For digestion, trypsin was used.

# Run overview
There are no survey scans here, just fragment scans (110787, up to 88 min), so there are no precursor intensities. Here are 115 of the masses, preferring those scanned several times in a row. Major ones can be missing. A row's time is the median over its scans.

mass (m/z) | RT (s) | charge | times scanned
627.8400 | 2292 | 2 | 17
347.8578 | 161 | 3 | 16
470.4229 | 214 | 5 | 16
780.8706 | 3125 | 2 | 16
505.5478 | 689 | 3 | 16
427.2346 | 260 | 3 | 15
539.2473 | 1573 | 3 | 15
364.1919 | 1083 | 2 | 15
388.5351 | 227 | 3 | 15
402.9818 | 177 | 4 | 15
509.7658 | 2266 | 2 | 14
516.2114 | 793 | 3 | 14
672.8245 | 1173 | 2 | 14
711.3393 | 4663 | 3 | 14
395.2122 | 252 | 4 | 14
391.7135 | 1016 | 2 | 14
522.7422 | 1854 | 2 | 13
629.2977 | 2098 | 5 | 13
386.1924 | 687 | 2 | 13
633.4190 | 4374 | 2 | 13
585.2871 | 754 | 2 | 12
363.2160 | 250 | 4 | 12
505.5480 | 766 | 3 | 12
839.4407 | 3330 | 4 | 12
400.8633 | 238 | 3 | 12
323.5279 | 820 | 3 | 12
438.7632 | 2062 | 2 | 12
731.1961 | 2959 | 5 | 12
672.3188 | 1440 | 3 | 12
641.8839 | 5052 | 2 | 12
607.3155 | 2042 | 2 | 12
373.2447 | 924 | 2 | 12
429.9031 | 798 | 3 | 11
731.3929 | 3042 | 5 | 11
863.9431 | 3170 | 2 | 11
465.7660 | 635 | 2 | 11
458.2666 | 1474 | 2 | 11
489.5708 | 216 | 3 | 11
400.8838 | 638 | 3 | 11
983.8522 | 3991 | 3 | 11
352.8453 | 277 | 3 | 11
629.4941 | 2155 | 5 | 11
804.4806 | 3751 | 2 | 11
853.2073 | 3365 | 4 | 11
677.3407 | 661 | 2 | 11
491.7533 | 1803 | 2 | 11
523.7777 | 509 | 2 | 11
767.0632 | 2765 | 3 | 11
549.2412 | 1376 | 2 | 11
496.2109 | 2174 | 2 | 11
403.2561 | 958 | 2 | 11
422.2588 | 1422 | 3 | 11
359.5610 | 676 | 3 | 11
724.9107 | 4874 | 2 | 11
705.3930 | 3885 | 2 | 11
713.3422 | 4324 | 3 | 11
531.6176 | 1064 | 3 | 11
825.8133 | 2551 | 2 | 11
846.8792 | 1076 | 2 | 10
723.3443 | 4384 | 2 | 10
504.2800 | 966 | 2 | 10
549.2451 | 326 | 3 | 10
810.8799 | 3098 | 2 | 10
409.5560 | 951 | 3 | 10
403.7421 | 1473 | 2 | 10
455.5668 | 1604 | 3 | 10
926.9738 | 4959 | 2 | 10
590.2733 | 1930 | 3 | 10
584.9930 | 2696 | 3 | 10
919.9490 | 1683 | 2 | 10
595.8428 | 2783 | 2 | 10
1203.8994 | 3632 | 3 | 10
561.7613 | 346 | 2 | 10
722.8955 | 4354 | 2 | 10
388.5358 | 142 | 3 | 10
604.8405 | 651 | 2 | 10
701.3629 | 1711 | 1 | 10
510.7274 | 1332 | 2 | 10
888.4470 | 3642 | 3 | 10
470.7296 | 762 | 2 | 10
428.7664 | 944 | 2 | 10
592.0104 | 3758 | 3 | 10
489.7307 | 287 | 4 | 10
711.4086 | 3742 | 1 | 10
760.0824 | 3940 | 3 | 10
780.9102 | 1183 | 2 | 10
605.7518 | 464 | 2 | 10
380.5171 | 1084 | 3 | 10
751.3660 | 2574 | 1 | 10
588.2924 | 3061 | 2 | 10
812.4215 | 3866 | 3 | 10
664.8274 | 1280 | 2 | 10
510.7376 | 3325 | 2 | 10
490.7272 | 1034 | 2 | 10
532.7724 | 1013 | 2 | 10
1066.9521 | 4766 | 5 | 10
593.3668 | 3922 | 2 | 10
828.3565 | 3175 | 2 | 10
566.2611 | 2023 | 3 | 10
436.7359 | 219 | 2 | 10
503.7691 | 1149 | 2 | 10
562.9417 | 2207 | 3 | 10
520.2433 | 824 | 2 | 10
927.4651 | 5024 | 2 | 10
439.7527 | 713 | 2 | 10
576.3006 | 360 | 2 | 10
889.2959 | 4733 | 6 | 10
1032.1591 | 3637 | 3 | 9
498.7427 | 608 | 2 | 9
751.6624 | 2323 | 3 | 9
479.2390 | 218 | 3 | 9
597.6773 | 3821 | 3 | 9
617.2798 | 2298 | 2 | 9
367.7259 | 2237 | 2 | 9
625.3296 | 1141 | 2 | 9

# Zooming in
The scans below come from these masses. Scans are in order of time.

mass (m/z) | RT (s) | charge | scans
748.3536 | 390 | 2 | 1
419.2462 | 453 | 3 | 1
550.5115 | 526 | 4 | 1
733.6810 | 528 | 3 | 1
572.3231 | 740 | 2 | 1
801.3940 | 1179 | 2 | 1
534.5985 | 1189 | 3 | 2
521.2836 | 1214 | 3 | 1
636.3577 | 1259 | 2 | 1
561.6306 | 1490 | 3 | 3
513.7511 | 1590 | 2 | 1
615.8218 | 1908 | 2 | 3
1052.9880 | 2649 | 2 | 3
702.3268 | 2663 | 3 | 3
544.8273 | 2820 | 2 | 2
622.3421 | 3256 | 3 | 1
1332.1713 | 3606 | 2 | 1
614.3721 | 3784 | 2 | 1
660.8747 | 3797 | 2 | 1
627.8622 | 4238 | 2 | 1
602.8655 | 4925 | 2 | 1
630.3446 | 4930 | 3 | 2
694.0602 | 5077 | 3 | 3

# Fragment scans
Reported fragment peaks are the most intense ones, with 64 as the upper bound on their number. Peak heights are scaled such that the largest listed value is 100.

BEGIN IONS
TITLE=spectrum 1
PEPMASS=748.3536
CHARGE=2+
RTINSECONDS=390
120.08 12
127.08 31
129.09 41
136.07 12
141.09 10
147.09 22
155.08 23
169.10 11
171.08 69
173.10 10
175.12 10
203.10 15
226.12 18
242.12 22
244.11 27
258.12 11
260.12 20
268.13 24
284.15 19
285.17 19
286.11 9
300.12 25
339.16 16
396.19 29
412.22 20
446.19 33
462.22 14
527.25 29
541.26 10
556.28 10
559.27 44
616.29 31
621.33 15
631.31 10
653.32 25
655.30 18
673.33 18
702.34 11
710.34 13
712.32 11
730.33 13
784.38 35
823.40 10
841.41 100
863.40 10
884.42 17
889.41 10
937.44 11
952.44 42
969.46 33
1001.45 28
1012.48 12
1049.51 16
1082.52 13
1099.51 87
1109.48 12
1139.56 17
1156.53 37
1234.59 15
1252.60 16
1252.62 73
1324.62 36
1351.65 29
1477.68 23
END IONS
Match: AGDP(ox)GLQGPAGP(ox)P(ox)GEK (prob. 0.40); else none of these (prob. 0.60)
Fragment ions:
841.41 → y9
1252.62 → y13
559.27 → y5
952.44 → y10-17
784.38 → y8
969.46 → y10
616.29 → y6
527.25 → b6
300.12 → internal P(ox)GE
226.12 → internal GPA
655.30 → b7
1139.56 → y12
937.44 → b11
712.32 → b8
541.26 → y5-18
823.40 → y9-18
863.40 → b10-17

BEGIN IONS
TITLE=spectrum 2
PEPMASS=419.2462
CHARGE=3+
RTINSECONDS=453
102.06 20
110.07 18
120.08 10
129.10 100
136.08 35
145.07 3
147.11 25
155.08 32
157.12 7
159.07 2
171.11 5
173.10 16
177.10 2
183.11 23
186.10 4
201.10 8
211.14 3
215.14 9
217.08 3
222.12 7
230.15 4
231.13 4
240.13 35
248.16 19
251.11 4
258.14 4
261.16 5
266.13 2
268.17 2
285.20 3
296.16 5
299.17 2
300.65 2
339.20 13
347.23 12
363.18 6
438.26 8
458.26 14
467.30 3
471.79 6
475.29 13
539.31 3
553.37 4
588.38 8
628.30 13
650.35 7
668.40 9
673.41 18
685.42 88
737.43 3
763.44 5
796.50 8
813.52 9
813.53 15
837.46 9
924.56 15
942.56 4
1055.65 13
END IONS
Match: EALEKPIQVTK (prob. 0.99)
Fragment ions:
129.10 → y1-18
685.42 → y6
102.06 → a1
248.16 → y2
924.56 → y8-18
458.26 → y4-17
339.20 → internal PIQ
1055.65 → y9
475.29 → y4
347.23 → y3
668.40 → y6-17
813.52 → y7
796.50 → y7-17
588.38 → y5
650.35 → b6-18
471.79 → y8^2
296.16 → b3-18
763.44 → b7-18
231.13 → y2-17
230.15 → y2-18
942.56 → y8
467.30 → internal KPIQ

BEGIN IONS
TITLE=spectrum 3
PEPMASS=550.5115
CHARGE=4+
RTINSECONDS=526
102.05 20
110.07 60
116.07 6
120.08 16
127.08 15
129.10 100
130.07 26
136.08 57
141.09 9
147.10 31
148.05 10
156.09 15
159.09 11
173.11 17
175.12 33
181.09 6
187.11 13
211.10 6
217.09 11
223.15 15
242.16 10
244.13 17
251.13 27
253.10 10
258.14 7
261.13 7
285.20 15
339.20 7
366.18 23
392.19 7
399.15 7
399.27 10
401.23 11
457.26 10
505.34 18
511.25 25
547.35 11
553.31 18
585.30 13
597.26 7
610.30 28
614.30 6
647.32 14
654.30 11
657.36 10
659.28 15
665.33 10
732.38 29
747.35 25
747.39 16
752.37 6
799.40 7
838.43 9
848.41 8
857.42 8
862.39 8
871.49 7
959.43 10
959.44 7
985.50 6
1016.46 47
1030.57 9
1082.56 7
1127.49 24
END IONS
Match: IHDPTTLNYQGPDHGSQYR (prob. 0.99)
Fragment ions:
110.07 → immonium H
136.08 → immonium Y
1016.46 → y9
175.12 → y1
610.30 → y5
747.35 → y6
1127.49 → y10-17
366.18 → b3
223.15 → a2
647.32 → b6-18
654.30 → y11^2
959.43 → y8
665.33 → b6
862.39 → y7

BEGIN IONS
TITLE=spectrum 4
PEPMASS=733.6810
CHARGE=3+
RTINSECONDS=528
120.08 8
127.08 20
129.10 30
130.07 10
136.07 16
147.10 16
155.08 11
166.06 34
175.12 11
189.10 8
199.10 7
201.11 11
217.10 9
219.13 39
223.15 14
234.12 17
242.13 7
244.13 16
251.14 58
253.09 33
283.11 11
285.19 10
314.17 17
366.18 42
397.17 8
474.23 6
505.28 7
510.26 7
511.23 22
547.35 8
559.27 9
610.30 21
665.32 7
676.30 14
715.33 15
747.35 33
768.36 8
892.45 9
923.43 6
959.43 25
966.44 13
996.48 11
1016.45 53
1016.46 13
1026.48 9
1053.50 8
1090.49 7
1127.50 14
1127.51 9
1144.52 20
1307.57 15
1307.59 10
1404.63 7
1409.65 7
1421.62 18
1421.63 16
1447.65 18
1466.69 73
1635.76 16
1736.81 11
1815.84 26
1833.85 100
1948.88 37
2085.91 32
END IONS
Same neutral mass as scan 3, at another charge and at about the same time. The peaks in common include scan 3's b3, b6, y1, y5, y6, y8 and y9.
Match: IHDPTTLNYQGPDHGSQYR (prob. 0.99)
Fragment ions:
1833.85 → y16
1016.45 → y9
366.18 → b3
1948.88 → y17
253.09 → internal HD
747.35 → y6
1815.84 → y16-18
959.43 → y8
610.30 → y5
1144.52 → y10
1421.62 → y12
136.07 → immonium Y
1635.76 → y14
1307.57 → y11
223.15 → a2
1127.50 → y10-17
966.44 → y17-17^2
175.12 → y1
155.08 → internal GP
1736.81 → y15
892.45 → b8
665.32 → b6

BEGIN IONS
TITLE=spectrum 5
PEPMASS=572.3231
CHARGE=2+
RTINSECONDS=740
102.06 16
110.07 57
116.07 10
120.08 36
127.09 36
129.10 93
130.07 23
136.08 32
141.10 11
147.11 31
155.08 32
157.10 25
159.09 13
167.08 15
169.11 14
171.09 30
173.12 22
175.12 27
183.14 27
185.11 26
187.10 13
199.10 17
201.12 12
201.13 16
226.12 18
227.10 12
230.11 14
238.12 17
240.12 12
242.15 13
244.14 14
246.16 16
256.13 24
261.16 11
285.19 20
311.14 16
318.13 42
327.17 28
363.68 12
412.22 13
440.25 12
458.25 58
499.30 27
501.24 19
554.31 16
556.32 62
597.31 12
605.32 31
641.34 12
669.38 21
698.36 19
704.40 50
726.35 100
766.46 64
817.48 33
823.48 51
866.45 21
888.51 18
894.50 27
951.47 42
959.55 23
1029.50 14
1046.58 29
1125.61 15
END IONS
Match: PSAALVSAAASAK (prob. 0.99)
Fragment ions:
704.40 → y8
817.48 → y9
605.32 → y7
1046.58 → y12
327.17 → b4
157.10 → a2
256.13 → b3
959.55 → y11
888.51 → y10
238.12 → b3-18
167.08 → b2-18
440.25 → b5
201.12 → y2-17

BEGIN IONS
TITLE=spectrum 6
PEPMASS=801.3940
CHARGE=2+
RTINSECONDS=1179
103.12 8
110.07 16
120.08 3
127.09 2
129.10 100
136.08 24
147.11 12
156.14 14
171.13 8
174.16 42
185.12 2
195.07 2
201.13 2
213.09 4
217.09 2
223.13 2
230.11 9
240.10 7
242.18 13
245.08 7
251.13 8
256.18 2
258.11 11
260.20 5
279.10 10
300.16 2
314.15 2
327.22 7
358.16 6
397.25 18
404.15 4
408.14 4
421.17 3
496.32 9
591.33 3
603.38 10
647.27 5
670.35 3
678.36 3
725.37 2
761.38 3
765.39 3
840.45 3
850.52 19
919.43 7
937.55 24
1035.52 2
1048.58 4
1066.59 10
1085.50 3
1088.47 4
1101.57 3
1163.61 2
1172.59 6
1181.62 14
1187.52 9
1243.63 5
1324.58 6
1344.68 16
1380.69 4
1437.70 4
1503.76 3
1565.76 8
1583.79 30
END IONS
Match: QEYDESGPSIVHLK (prob. 0.99)
Fragment ions:
129.10 → y1-18
937.55 → y9
136.08 → immonium Y
850.52 → y8
397.25 → y3
110.07 → immonium H
1344.68 → y12
1181.62 → y11
258.11 → b2
1066.59 → y10
1187.52 → b11-18
230.11 → a2
496.32 → y4
240.10 → b2-18
1324.58 → b12-18
260.20 → y2
1048.58 → y10-18
1088.47 → b10-18
404.15 → b3-17
408.14 → internal EYD
421.17 → b3
1163.61 → y11-18

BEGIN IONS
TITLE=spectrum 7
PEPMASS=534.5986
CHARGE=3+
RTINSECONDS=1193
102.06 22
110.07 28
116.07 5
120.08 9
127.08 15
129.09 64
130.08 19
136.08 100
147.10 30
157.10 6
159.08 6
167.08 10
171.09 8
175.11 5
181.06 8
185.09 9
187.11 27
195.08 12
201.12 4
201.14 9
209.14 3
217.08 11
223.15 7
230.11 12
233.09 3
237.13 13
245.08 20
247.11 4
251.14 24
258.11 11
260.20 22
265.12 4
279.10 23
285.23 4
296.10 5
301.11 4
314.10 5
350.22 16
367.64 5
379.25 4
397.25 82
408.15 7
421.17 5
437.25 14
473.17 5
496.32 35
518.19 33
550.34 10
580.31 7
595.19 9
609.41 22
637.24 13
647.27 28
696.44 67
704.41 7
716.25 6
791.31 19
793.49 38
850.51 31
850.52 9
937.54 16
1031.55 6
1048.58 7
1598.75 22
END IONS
The same neutral mass as scan 6, at another charge and at about the same time. The peaks in common include scan 6's b2, b3, y2, y3, y4, y8 and y9.
Match: QEYDESGPSIVHLK (prob. 0.99)
Fragment ions:
136.08 → immonium Y
397.25 → y3
696.44 → y6
793.49 → y7
496.32 → y4
518.19 → b4-18
110.07 → immonium H
279.10 → internal YD
260.20 → y2
102.06 → immonium E
609.41 → y5
245.08 → internal DE
937.54 → y9
350.22 → internal IVH
437.25 → internal SIVH
237.13 → internal VH
230.11 → a2
217.08 → internal ES
258.11 → b2
167.08 → internal PS-18
850.52 → y8
185.09 → internal PS
1048.58 → y10-18
157.10 → internal PS-28
421.17 → b3
201.12 → internal SI
209.14 → internal VH-28

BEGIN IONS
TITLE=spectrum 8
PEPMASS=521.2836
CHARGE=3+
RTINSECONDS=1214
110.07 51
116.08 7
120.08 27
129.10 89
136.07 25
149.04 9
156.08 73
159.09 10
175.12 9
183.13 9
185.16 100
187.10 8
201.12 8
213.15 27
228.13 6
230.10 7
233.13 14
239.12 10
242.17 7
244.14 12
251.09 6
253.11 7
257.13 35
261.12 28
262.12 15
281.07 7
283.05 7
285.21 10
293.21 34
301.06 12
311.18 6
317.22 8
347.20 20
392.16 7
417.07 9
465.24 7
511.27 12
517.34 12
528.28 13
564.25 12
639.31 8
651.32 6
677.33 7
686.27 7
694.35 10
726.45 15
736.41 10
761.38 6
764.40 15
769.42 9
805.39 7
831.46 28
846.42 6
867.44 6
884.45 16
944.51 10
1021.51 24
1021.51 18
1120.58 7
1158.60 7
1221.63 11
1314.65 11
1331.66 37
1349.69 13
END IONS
Match: LVQTVHDLQGTITH (prob. 0.99)
Fragment ions:
110.07 → immonium H
1331.66 → y12-18
257.13 → y2
1021.51 → y9
884.45 → y8
528.28 → y5
1349.69 → y12
511.27 → y9^2
1221.63 → y11
239.12 → y2-18
769.42 → y7
639.31 → y6-17
1120.58 → y10

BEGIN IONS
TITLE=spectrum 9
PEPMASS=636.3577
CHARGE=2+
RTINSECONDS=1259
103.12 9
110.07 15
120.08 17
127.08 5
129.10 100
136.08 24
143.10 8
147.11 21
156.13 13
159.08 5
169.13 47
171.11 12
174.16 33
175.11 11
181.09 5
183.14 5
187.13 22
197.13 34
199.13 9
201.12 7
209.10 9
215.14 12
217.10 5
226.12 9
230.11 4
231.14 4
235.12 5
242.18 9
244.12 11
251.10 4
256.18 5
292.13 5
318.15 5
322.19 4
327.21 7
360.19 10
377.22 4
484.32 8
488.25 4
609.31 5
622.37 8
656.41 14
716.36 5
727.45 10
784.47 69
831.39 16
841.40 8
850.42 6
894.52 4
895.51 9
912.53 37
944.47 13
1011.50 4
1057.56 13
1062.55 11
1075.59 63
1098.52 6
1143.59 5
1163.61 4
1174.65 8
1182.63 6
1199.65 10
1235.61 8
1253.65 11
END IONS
Match: PVYQGAATPLVR (prob. 0.99)
Fragment ions:
784.47 → y8
1075.59 → y10
169.13 → a2
912.53 → y9
197.13 → b2
136.08 → immonium Y
656.41 → y6
727.45 → y7
360.19 → b3
895.51 → y9-17
484.32 → y4
1174.65 → y11
292.13 → internal YQ
256.18 → y2-18
488.25 → b4
894.52 → y9-18

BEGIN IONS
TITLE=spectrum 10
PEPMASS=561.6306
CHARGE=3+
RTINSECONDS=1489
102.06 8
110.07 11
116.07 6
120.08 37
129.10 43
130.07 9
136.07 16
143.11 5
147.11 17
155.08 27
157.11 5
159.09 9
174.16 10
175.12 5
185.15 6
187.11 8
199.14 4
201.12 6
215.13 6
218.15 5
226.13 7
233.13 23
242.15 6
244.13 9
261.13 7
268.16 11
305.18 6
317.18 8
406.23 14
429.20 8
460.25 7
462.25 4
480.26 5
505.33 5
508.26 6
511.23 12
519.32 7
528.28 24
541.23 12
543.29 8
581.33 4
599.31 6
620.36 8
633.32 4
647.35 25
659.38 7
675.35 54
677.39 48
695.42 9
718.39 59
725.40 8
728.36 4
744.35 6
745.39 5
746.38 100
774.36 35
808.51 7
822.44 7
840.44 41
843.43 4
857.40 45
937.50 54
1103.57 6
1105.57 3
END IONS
Match: LREEFAPYGTITSAK (prob. 0.99)
Fragment ions:
746.38 → b6
718.39 → a6
937.50 → y9
675.35 → b5
677.39 → y7
840.44 → y8
120.08 → immonium F
647.35 → a5
528.28 → b4
136.07 → immonium Y
406.23 → y4
102.06 → immonium E
620.36 → y6
519.32 → y5
659.38 → y7-18
822.44 → y8-18
460.25 → y9-18^2
305.18 → y3
218.15 → y2
843.43 → b7

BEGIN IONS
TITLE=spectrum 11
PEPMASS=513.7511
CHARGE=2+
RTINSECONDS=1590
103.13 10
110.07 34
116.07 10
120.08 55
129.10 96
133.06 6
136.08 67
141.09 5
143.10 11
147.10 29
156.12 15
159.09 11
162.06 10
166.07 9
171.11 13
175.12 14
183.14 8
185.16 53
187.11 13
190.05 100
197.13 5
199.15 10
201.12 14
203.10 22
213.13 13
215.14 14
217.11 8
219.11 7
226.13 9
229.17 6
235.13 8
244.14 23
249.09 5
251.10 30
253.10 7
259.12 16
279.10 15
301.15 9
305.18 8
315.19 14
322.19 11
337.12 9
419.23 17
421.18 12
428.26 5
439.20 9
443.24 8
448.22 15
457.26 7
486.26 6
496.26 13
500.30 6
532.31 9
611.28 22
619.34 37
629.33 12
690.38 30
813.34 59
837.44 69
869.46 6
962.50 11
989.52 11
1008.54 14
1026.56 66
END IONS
Match: (ac)-M(ox)FASINSAK (prob. 0.99)
Fragment ions:
190.05 → b1
837.44 → y8
120.08 → immonium F
619.34 → y6
690.38 → y7
419.23 → y4
201.12 → y2-17
162.06 → a1
532.31 → y5
337.12 → b2
305.18 → y3

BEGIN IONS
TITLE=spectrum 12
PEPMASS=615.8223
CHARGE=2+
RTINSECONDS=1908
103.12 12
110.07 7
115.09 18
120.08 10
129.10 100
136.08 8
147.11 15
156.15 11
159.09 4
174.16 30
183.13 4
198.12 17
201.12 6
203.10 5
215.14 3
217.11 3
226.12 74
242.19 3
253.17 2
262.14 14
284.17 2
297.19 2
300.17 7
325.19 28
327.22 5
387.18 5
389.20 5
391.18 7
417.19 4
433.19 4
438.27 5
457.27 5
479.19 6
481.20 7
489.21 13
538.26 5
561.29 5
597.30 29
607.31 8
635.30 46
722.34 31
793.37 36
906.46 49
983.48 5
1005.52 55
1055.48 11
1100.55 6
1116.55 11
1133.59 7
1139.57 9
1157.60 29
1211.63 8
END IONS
Match: PQVLASPFEDK (prob. 0.99)
Fragment ions:
129.10 → y1-18
226.12 → b2
1005.52 → y9
906.46 → y8
635.30 → y5
793.37 → y7
722.34 → y6
325.19 → b3
198.12 → a2
147.11 → y1
262.14 → y2
1116.55 → y10-17
120.08 → immonium F
607.31 → precursor-17^2
1133.59 → y10
391.18 → y3
438.27 → b4
297.19 → a3

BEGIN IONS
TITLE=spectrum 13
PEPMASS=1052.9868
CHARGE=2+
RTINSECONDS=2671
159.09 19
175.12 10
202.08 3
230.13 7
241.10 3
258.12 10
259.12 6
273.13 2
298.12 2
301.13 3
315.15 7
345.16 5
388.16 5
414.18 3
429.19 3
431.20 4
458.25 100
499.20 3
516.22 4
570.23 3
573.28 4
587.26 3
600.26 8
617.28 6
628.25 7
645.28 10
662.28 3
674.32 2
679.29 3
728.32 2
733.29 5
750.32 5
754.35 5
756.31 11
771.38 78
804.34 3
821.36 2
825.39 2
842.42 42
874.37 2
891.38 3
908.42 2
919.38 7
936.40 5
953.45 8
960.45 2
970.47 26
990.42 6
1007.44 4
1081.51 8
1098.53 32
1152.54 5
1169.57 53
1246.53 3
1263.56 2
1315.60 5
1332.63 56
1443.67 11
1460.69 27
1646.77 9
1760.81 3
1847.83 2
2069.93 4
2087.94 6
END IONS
Match: WASNWQYAQQAPTDPWR (prob. 0.99)
Fragment ions:
458.25 → y3
771.38 → y6
1332.63 → y11
1169.57 → y10
842.42 → y7
1098.53 → y9
1460.69 → y12
970.47 → y8
159.09 → immonium W
756.31 → b6-17
1443.67 → y12-17
258.12 → b2
645.28 → b5
175.12 → y1
1646.77 → y13
1081.51 → y9-17
953.45 → y8-17
919.38 → b7-17
315.15 → internal WQ
628.25 → b5-17
230.13 → a2
990.42 → b8-17
617.28 → a5
1315.60 → y11-17
754.35 → y6-17
345.16 → b3
388.16 → internal SNW
936.40 → b7
1152.54 → y10-17
516.22 → internal SNWQ
573.28 → y4
1007.44 → b8
429.19 → internal NWQ
202.08 → internal SN
1246.53 → b10-17
1760.81 → y14
1263.56 → b10
674.32 → y5
1847.83 → y15
825.39 → y7-17

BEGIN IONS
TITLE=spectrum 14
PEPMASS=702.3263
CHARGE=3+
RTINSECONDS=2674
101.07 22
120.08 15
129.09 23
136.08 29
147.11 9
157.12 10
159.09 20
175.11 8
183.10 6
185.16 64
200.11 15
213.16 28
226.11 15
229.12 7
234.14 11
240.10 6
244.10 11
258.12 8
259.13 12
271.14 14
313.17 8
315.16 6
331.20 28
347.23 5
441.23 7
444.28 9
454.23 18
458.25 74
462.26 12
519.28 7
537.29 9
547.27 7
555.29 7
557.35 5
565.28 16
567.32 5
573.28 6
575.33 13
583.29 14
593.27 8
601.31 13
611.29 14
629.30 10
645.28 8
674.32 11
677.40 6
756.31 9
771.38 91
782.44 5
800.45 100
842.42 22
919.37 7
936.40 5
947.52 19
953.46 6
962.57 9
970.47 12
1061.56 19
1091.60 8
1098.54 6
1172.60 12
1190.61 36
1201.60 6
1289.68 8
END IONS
Same neutral mass as scan 13, at another charge and at about the same time. Recurring here: scan 13's b7, y3, y4, y5, y6, y7, y8 and y9.
Match: WASNWQYAQQAPTDPWR (prob. 0.99)
Fragment ions:
771.38 → y6
458.25 → y3
136.08 → immonium Y
842.42 → y7
101.07 → immonium Q
159.09 → immonium W
970.47 → y8
674.32 → y5
756.31 → b6-17
258.12 → b2
645.28 → b5
441.23 → y3-17
919.37 → b7-17
573.28 → y4
1098.54 → y9
953.46 → y8-17
936.40 → b7

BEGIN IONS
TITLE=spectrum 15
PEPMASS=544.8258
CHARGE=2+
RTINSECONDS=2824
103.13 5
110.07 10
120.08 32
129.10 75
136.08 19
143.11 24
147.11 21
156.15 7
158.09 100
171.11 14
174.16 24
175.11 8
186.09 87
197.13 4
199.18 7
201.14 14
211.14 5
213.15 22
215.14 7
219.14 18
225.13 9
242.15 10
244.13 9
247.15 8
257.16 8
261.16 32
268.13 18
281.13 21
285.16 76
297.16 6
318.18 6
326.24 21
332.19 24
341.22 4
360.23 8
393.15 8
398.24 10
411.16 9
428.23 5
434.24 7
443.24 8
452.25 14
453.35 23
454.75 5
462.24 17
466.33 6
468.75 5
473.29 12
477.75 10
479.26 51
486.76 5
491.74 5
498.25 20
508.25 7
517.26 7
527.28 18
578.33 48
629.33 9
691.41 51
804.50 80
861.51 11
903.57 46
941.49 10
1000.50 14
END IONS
Match: NAVLLVFANK (prob. 0.99)
Fragment ions:
158.09 → a2
186.09 → b2
804.50 → y7
285.16 → b3
129.10 → y1-18
479.26 → y4
691.41 → y6
578.33 → y5
903.57 → y8
120.08 → immonium F
261.16 → y2
332.19 → y3
147.11 → y1
326.24 → internal VLL
268.13 → b3-17
462.24 → y4-17
171.11 → internal AV
398.24 → b4
244.13 → y2-17
247.15 → internal VF
360.23 → internal LVF
257.16 → a3
318.18 → internal VFA

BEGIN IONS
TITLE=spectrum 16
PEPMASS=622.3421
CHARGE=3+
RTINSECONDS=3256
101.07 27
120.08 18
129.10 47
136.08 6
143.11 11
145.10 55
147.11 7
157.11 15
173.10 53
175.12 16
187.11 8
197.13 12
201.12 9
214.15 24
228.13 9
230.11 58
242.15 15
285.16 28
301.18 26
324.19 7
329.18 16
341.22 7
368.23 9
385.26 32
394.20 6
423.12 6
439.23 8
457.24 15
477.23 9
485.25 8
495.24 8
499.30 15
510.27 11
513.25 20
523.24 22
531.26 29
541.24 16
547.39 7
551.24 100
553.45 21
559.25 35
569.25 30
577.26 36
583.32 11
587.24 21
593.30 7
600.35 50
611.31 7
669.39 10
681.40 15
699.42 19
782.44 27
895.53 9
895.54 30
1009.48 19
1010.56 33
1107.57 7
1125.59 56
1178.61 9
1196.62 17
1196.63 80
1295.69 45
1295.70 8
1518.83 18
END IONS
Match: TAGVQIVADDLT(-h2o)VTNPLR (prob. 0.90)
Fragment ions:
1196.63 → y11
230.11 → b3
1125.59 → y10
145.10 → a2
600.35 → y5
1295.69 → y12
1010.56 → y9
385.26 → y3
895.54 → y8
285.16 → internal GVQ
101.07 → immonium Q
782.44 → y7
214.15 → internal QI-28
699.42 → y6
1518.83 → y14-18
329.18 → b4
175.12 → y1
242.15 → internal QI
681.40 → y6-18
157.11 → y1-18
457.24 → b5
499.30 → y4
197.13 → internal LT(-h2o)
583.32 → y5-17
669.39 → b7
1178.61 → y11-18
228.13 → internal VQ
201.12 → internal VT
368.23 → y3-17
439.23 → b5-18
1107.57 → y10-18
341.22 → internal VQI

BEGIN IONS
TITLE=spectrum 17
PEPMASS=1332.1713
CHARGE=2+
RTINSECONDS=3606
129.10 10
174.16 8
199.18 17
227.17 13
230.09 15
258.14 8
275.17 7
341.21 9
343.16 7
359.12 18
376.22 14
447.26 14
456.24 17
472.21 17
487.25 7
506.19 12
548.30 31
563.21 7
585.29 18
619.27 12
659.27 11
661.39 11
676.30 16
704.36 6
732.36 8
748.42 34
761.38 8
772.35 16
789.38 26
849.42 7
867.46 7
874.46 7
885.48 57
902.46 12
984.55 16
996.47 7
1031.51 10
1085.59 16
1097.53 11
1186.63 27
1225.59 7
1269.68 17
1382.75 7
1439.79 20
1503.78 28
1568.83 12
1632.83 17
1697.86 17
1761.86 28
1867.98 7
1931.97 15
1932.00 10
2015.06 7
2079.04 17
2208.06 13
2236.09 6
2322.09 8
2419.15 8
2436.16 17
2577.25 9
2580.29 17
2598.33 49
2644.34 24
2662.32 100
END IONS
Match: IINDEFGIEEGLM(ox)TTVHSITATQK (prob. 0.99)
Fragment ions:
885.48 → y8
748.42 → y7
548.30 → y5
1503.78 → y14
1761.86 → y16
1186.63 → y11
789.38 → b7
1439.79 → y14-64
359.12 → internal NDE
585.29 → b5
472.21 → internal INDE
1269.68 → y12-64
1632.83 → y15
456.24 → b4
2079.04 → y19
1697.86 → y16-64
199.18 → a2
984.55 → y9
1085.59 → y10
772.35 → b7-17
1931.97 → y18
376.22 → y3
447.26 → y4
227.17 → b2
2208.06 → y20
506.19 → internal NDEF
902.46 → b8
1568.83 → y15-64
661.39 → y6
1031.51 → b9
129.10 → y1-18
732.36 → b6
2419.15 → y22-18
258.14 → y2-17
761.38 → a7
1867.98 → y18-64
867.46 → y8-18
343.16 → internal IND
275.17 → y2
874.46 → a8
704.36 → a6

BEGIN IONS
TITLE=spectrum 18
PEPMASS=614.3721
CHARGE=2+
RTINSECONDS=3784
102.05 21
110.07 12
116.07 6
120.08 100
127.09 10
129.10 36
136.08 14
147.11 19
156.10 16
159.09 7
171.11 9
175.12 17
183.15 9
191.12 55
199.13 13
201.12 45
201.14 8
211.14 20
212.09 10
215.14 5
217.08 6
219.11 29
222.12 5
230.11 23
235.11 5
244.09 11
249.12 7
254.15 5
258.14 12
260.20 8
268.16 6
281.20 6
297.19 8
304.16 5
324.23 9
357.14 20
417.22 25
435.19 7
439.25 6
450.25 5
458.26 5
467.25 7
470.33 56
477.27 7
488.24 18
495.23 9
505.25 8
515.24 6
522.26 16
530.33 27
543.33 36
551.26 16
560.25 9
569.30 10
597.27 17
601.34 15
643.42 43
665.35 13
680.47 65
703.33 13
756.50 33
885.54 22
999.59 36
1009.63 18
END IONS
Match: AFESLPLPILK (prob. 0.98)
Fragment ions:
120.08 → immonium F
680.47 → y6
470.33 → y4
191.12 → a2
129.10 → y1-18
219.11 → b2
102.05 → immonium E
147.11 → y1
1009.63 → y9
324.23 → internal LPL
260.20 → y2
435.19 → b4

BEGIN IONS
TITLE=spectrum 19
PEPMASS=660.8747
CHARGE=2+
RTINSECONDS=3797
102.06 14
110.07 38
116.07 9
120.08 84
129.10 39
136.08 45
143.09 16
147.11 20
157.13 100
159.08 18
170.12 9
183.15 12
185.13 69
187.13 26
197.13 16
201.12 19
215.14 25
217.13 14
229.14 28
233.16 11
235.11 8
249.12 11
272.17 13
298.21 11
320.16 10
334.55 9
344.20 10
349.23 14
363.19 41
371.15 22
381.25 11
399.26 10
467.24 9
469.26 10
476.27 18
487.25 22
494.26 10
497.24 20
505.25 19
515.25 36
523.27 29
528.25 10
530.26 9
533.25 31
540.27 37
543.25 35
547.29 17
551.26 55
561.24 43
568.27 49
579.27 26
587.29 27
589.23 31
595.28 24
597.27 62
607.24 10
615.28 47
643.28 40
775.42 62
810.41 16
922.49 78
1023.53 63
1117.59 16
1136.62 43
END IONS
Match: AILTFIDAISEK (prob. 0.99)
Fragment ions:
157.13 → a2
120.08 → immonium F
922.49 → y8
185.13 → b2
1023.53 → y9
775.42 → y7
1136.62 → y10
363.19 → y3
129.10 → y1-18
147.11 → y1
476.27 → y4
102.06 → immonium E
298.21 → b3
381.25 → b4-18
399.26 → b4

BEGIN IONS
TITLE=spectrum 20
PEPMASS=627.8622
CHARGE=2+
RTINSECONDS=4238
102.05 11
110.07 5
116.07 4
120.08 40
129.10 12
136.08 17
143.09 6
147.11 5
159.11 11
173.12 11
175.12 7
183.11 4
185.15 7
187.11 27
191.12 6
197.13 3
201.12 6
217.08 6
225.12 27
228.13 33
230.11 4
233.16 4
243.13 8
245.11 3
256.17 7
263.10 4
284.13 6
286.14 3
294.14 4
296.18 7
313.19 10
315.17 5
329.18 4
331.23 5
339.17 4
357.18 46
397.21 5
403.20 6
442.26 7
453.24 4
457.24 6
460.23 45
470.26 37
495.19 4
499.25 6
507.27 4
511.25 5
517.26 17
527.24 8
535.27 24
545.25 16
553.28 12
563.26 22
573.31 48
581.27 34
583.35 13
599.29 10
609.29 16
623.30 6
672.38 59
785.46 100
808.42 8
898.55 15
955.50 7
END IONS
Match: (ac)-SLNILVLGNGGR (prob. 0.99)
Fragment ions:
785.46 → y8
672.38 → y7
573.31 → y6
357.18 → b3
460.23 → y5
470.26 → b4
228.13 → internal LN
225.12 → b2-18
898.55 → y9
583.35 → b5
102.05 → a1
243.13 → b2
175.12 → y1
403.20 → y4
339.17 → b3-18
453.24 → b4-17
329.18 → a3

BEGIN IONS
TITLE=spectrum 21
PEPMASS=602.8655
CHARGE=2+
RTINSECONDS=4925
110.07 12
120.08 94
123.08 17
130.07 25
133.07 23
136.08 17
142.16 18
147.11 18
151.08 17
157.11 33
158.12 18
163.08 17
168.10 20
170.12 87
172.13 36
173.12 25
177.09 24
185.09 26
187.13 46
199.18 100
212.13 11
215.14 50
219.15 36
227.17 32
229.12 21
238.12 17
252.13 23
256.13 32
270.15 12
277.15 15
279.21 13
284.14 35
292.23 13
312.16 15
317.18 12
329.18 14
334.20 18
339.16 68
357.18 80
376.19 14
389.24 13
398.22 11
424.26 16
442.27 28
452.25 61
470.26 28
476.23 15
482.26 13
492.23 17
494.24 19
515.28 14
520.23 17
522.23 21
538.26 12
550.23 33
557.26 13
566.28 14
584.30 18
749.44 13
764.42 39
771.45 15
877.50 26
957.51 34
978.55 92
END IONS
Match: IITLFDILEK (prob. 0.95)
Fragment ions:
199.18 → a2
120.08 → immonium F
978.55 → y8
764.42 → y6
227.17 → b2
877.50 → y7
147.11 → y1
376.19 → internal LFD
389.24 → y3

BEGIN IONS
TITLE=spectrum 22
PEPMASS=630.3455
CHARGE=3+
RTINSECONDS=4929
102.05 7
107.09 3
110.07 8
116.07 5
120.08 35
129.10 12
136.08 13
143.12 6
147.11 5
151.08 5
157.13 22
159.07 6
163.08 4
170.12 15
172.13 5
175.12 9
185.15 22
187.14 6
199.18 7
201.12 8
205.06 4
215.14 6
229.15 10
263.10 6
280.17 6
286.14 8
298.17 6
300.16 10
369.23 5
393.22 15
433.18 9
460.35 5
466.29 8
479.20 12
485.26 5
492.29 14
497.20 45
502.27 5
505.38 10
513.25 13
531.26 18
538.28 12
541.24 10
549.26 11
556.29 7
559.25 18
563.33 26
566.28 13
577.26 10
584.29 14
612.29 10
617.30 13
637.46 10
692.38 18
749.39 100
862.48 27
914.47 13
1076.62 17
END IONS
Match: ALDLGM(ox)PVTLIGEAVFAR (prob. 0.98)
Fragment ions:
749.39 → y7
120.08 → immonium F
862.48 → y8
563.33 → y5
157.13 → a2
692.38 → y6
1076.62 → y10
393.22 → y3
492.29 → y4
914.47 → b9
617.30 → b6
300.16 → b3
175.12 → y1
433.18 → internal DLGM(ox)
286.14 → internal DLG
201.12 → internal VT
102.05 → immonium E
298.17 → internal PVT
187.14 → internal TL-28
215.14 → internal TL
280.17 → internal PVT-18
205.06 → internal GM(ox)

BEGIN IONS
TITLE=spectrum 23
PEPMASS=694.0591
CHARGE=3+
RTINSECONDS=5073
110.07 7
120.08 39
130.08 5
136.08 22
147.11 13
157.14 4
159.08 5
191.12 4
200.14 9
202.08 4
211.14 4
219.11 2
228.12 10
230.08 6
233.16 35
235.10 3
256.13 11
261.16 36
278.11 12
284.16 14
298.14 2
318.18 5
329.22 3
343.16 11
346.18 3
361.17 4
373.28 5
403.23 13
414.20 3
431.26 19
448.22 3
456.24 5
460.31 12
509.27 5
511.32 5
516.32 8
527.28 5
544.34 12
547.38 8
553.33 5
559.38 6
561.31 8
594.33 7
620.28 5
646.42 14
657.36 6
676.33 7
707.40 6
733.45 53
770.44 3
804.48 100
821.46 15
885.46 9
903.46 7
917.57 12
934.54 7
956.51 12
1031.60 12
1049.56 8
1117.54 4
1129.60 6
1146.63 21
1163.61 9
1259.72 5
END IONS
Match: IFIGIYNIDNIASSVSIIK (prob. 0.99)
Fragment ions:
804.48 → y8
733.45 → y7
120.08 → immonium F
261.16 → b2
233.16 → a2
136.08 → immonium Y
1146.63 → y11
431.26 → b4
821.46 → b7
646.42 → y6
1031.60 → y10
278.11 → internal YN
460.31 → y4
917.57 → y9
343.16 → internal NID
1163.61 → b10
1049.56 → b9
934.54 → b8
707.40 → b6
1129.60 → y11-17
230.08 → internal DN
559.38 → y5
456.24 → internal IDNI
373.28 → y3
318.18 → internal FIG
1259.72 → y12
361.17 → internal SSVS
202.08 → internal DN-28
448.22 → internal GIYN
414.20 → internal DNIA

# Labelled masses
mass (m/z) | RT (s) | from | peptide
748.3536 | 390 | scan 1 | AGDP(ox)GLQGPAGP(ox)P(ox)GEK (only a guess)
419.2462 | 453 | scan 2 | EALEKPIQVTK
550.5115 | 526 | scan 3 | IHDPTTLNYQGPDHGSQYR
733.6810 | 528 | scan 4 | IHDPTTLNYQGPDHGSQYR
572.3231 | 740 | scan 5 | PSAALVSAAASAK
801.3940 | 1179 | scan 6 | QEYDESGPSIVHLK
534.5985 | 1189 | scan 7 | QEYDESGPSIVHLK
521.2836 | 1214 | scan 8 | LVQTVHDLQGTITH
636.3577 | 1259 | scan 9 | PVYQGAATPLVR
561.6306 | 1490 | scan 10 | LREEFAPYGTITSAK
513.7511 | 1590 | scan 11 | (ac)-M(ox)FASINSAK
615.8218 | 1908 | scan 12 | PQVLASPFEDK
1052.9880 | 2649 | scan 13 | WASNWQYAQQAPTDPWR
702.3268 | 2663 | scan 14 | WASNWQYAQQAPTDPWR
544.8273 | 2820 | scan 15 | NAVLLVFANK
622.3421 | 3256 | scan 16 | TAGVQIVADDLT(-h2o)VTNPLR
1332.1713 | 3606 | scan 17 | IINDEFGIEEGLM(ox)TTVHSITATQK
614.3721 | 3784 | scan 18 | AFESLPLPILK
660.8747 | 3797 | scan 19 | AILTFIDAISEK
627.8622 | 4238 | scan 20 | (ac)-SLNILVLGNGGR
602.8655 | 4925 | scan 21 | IITLFDILEK
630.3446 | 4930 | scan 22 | ALDLGM(ox)PVTLIGEAVFAR
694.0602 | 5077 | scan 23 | IFIGIYNIDNIASSVSIIK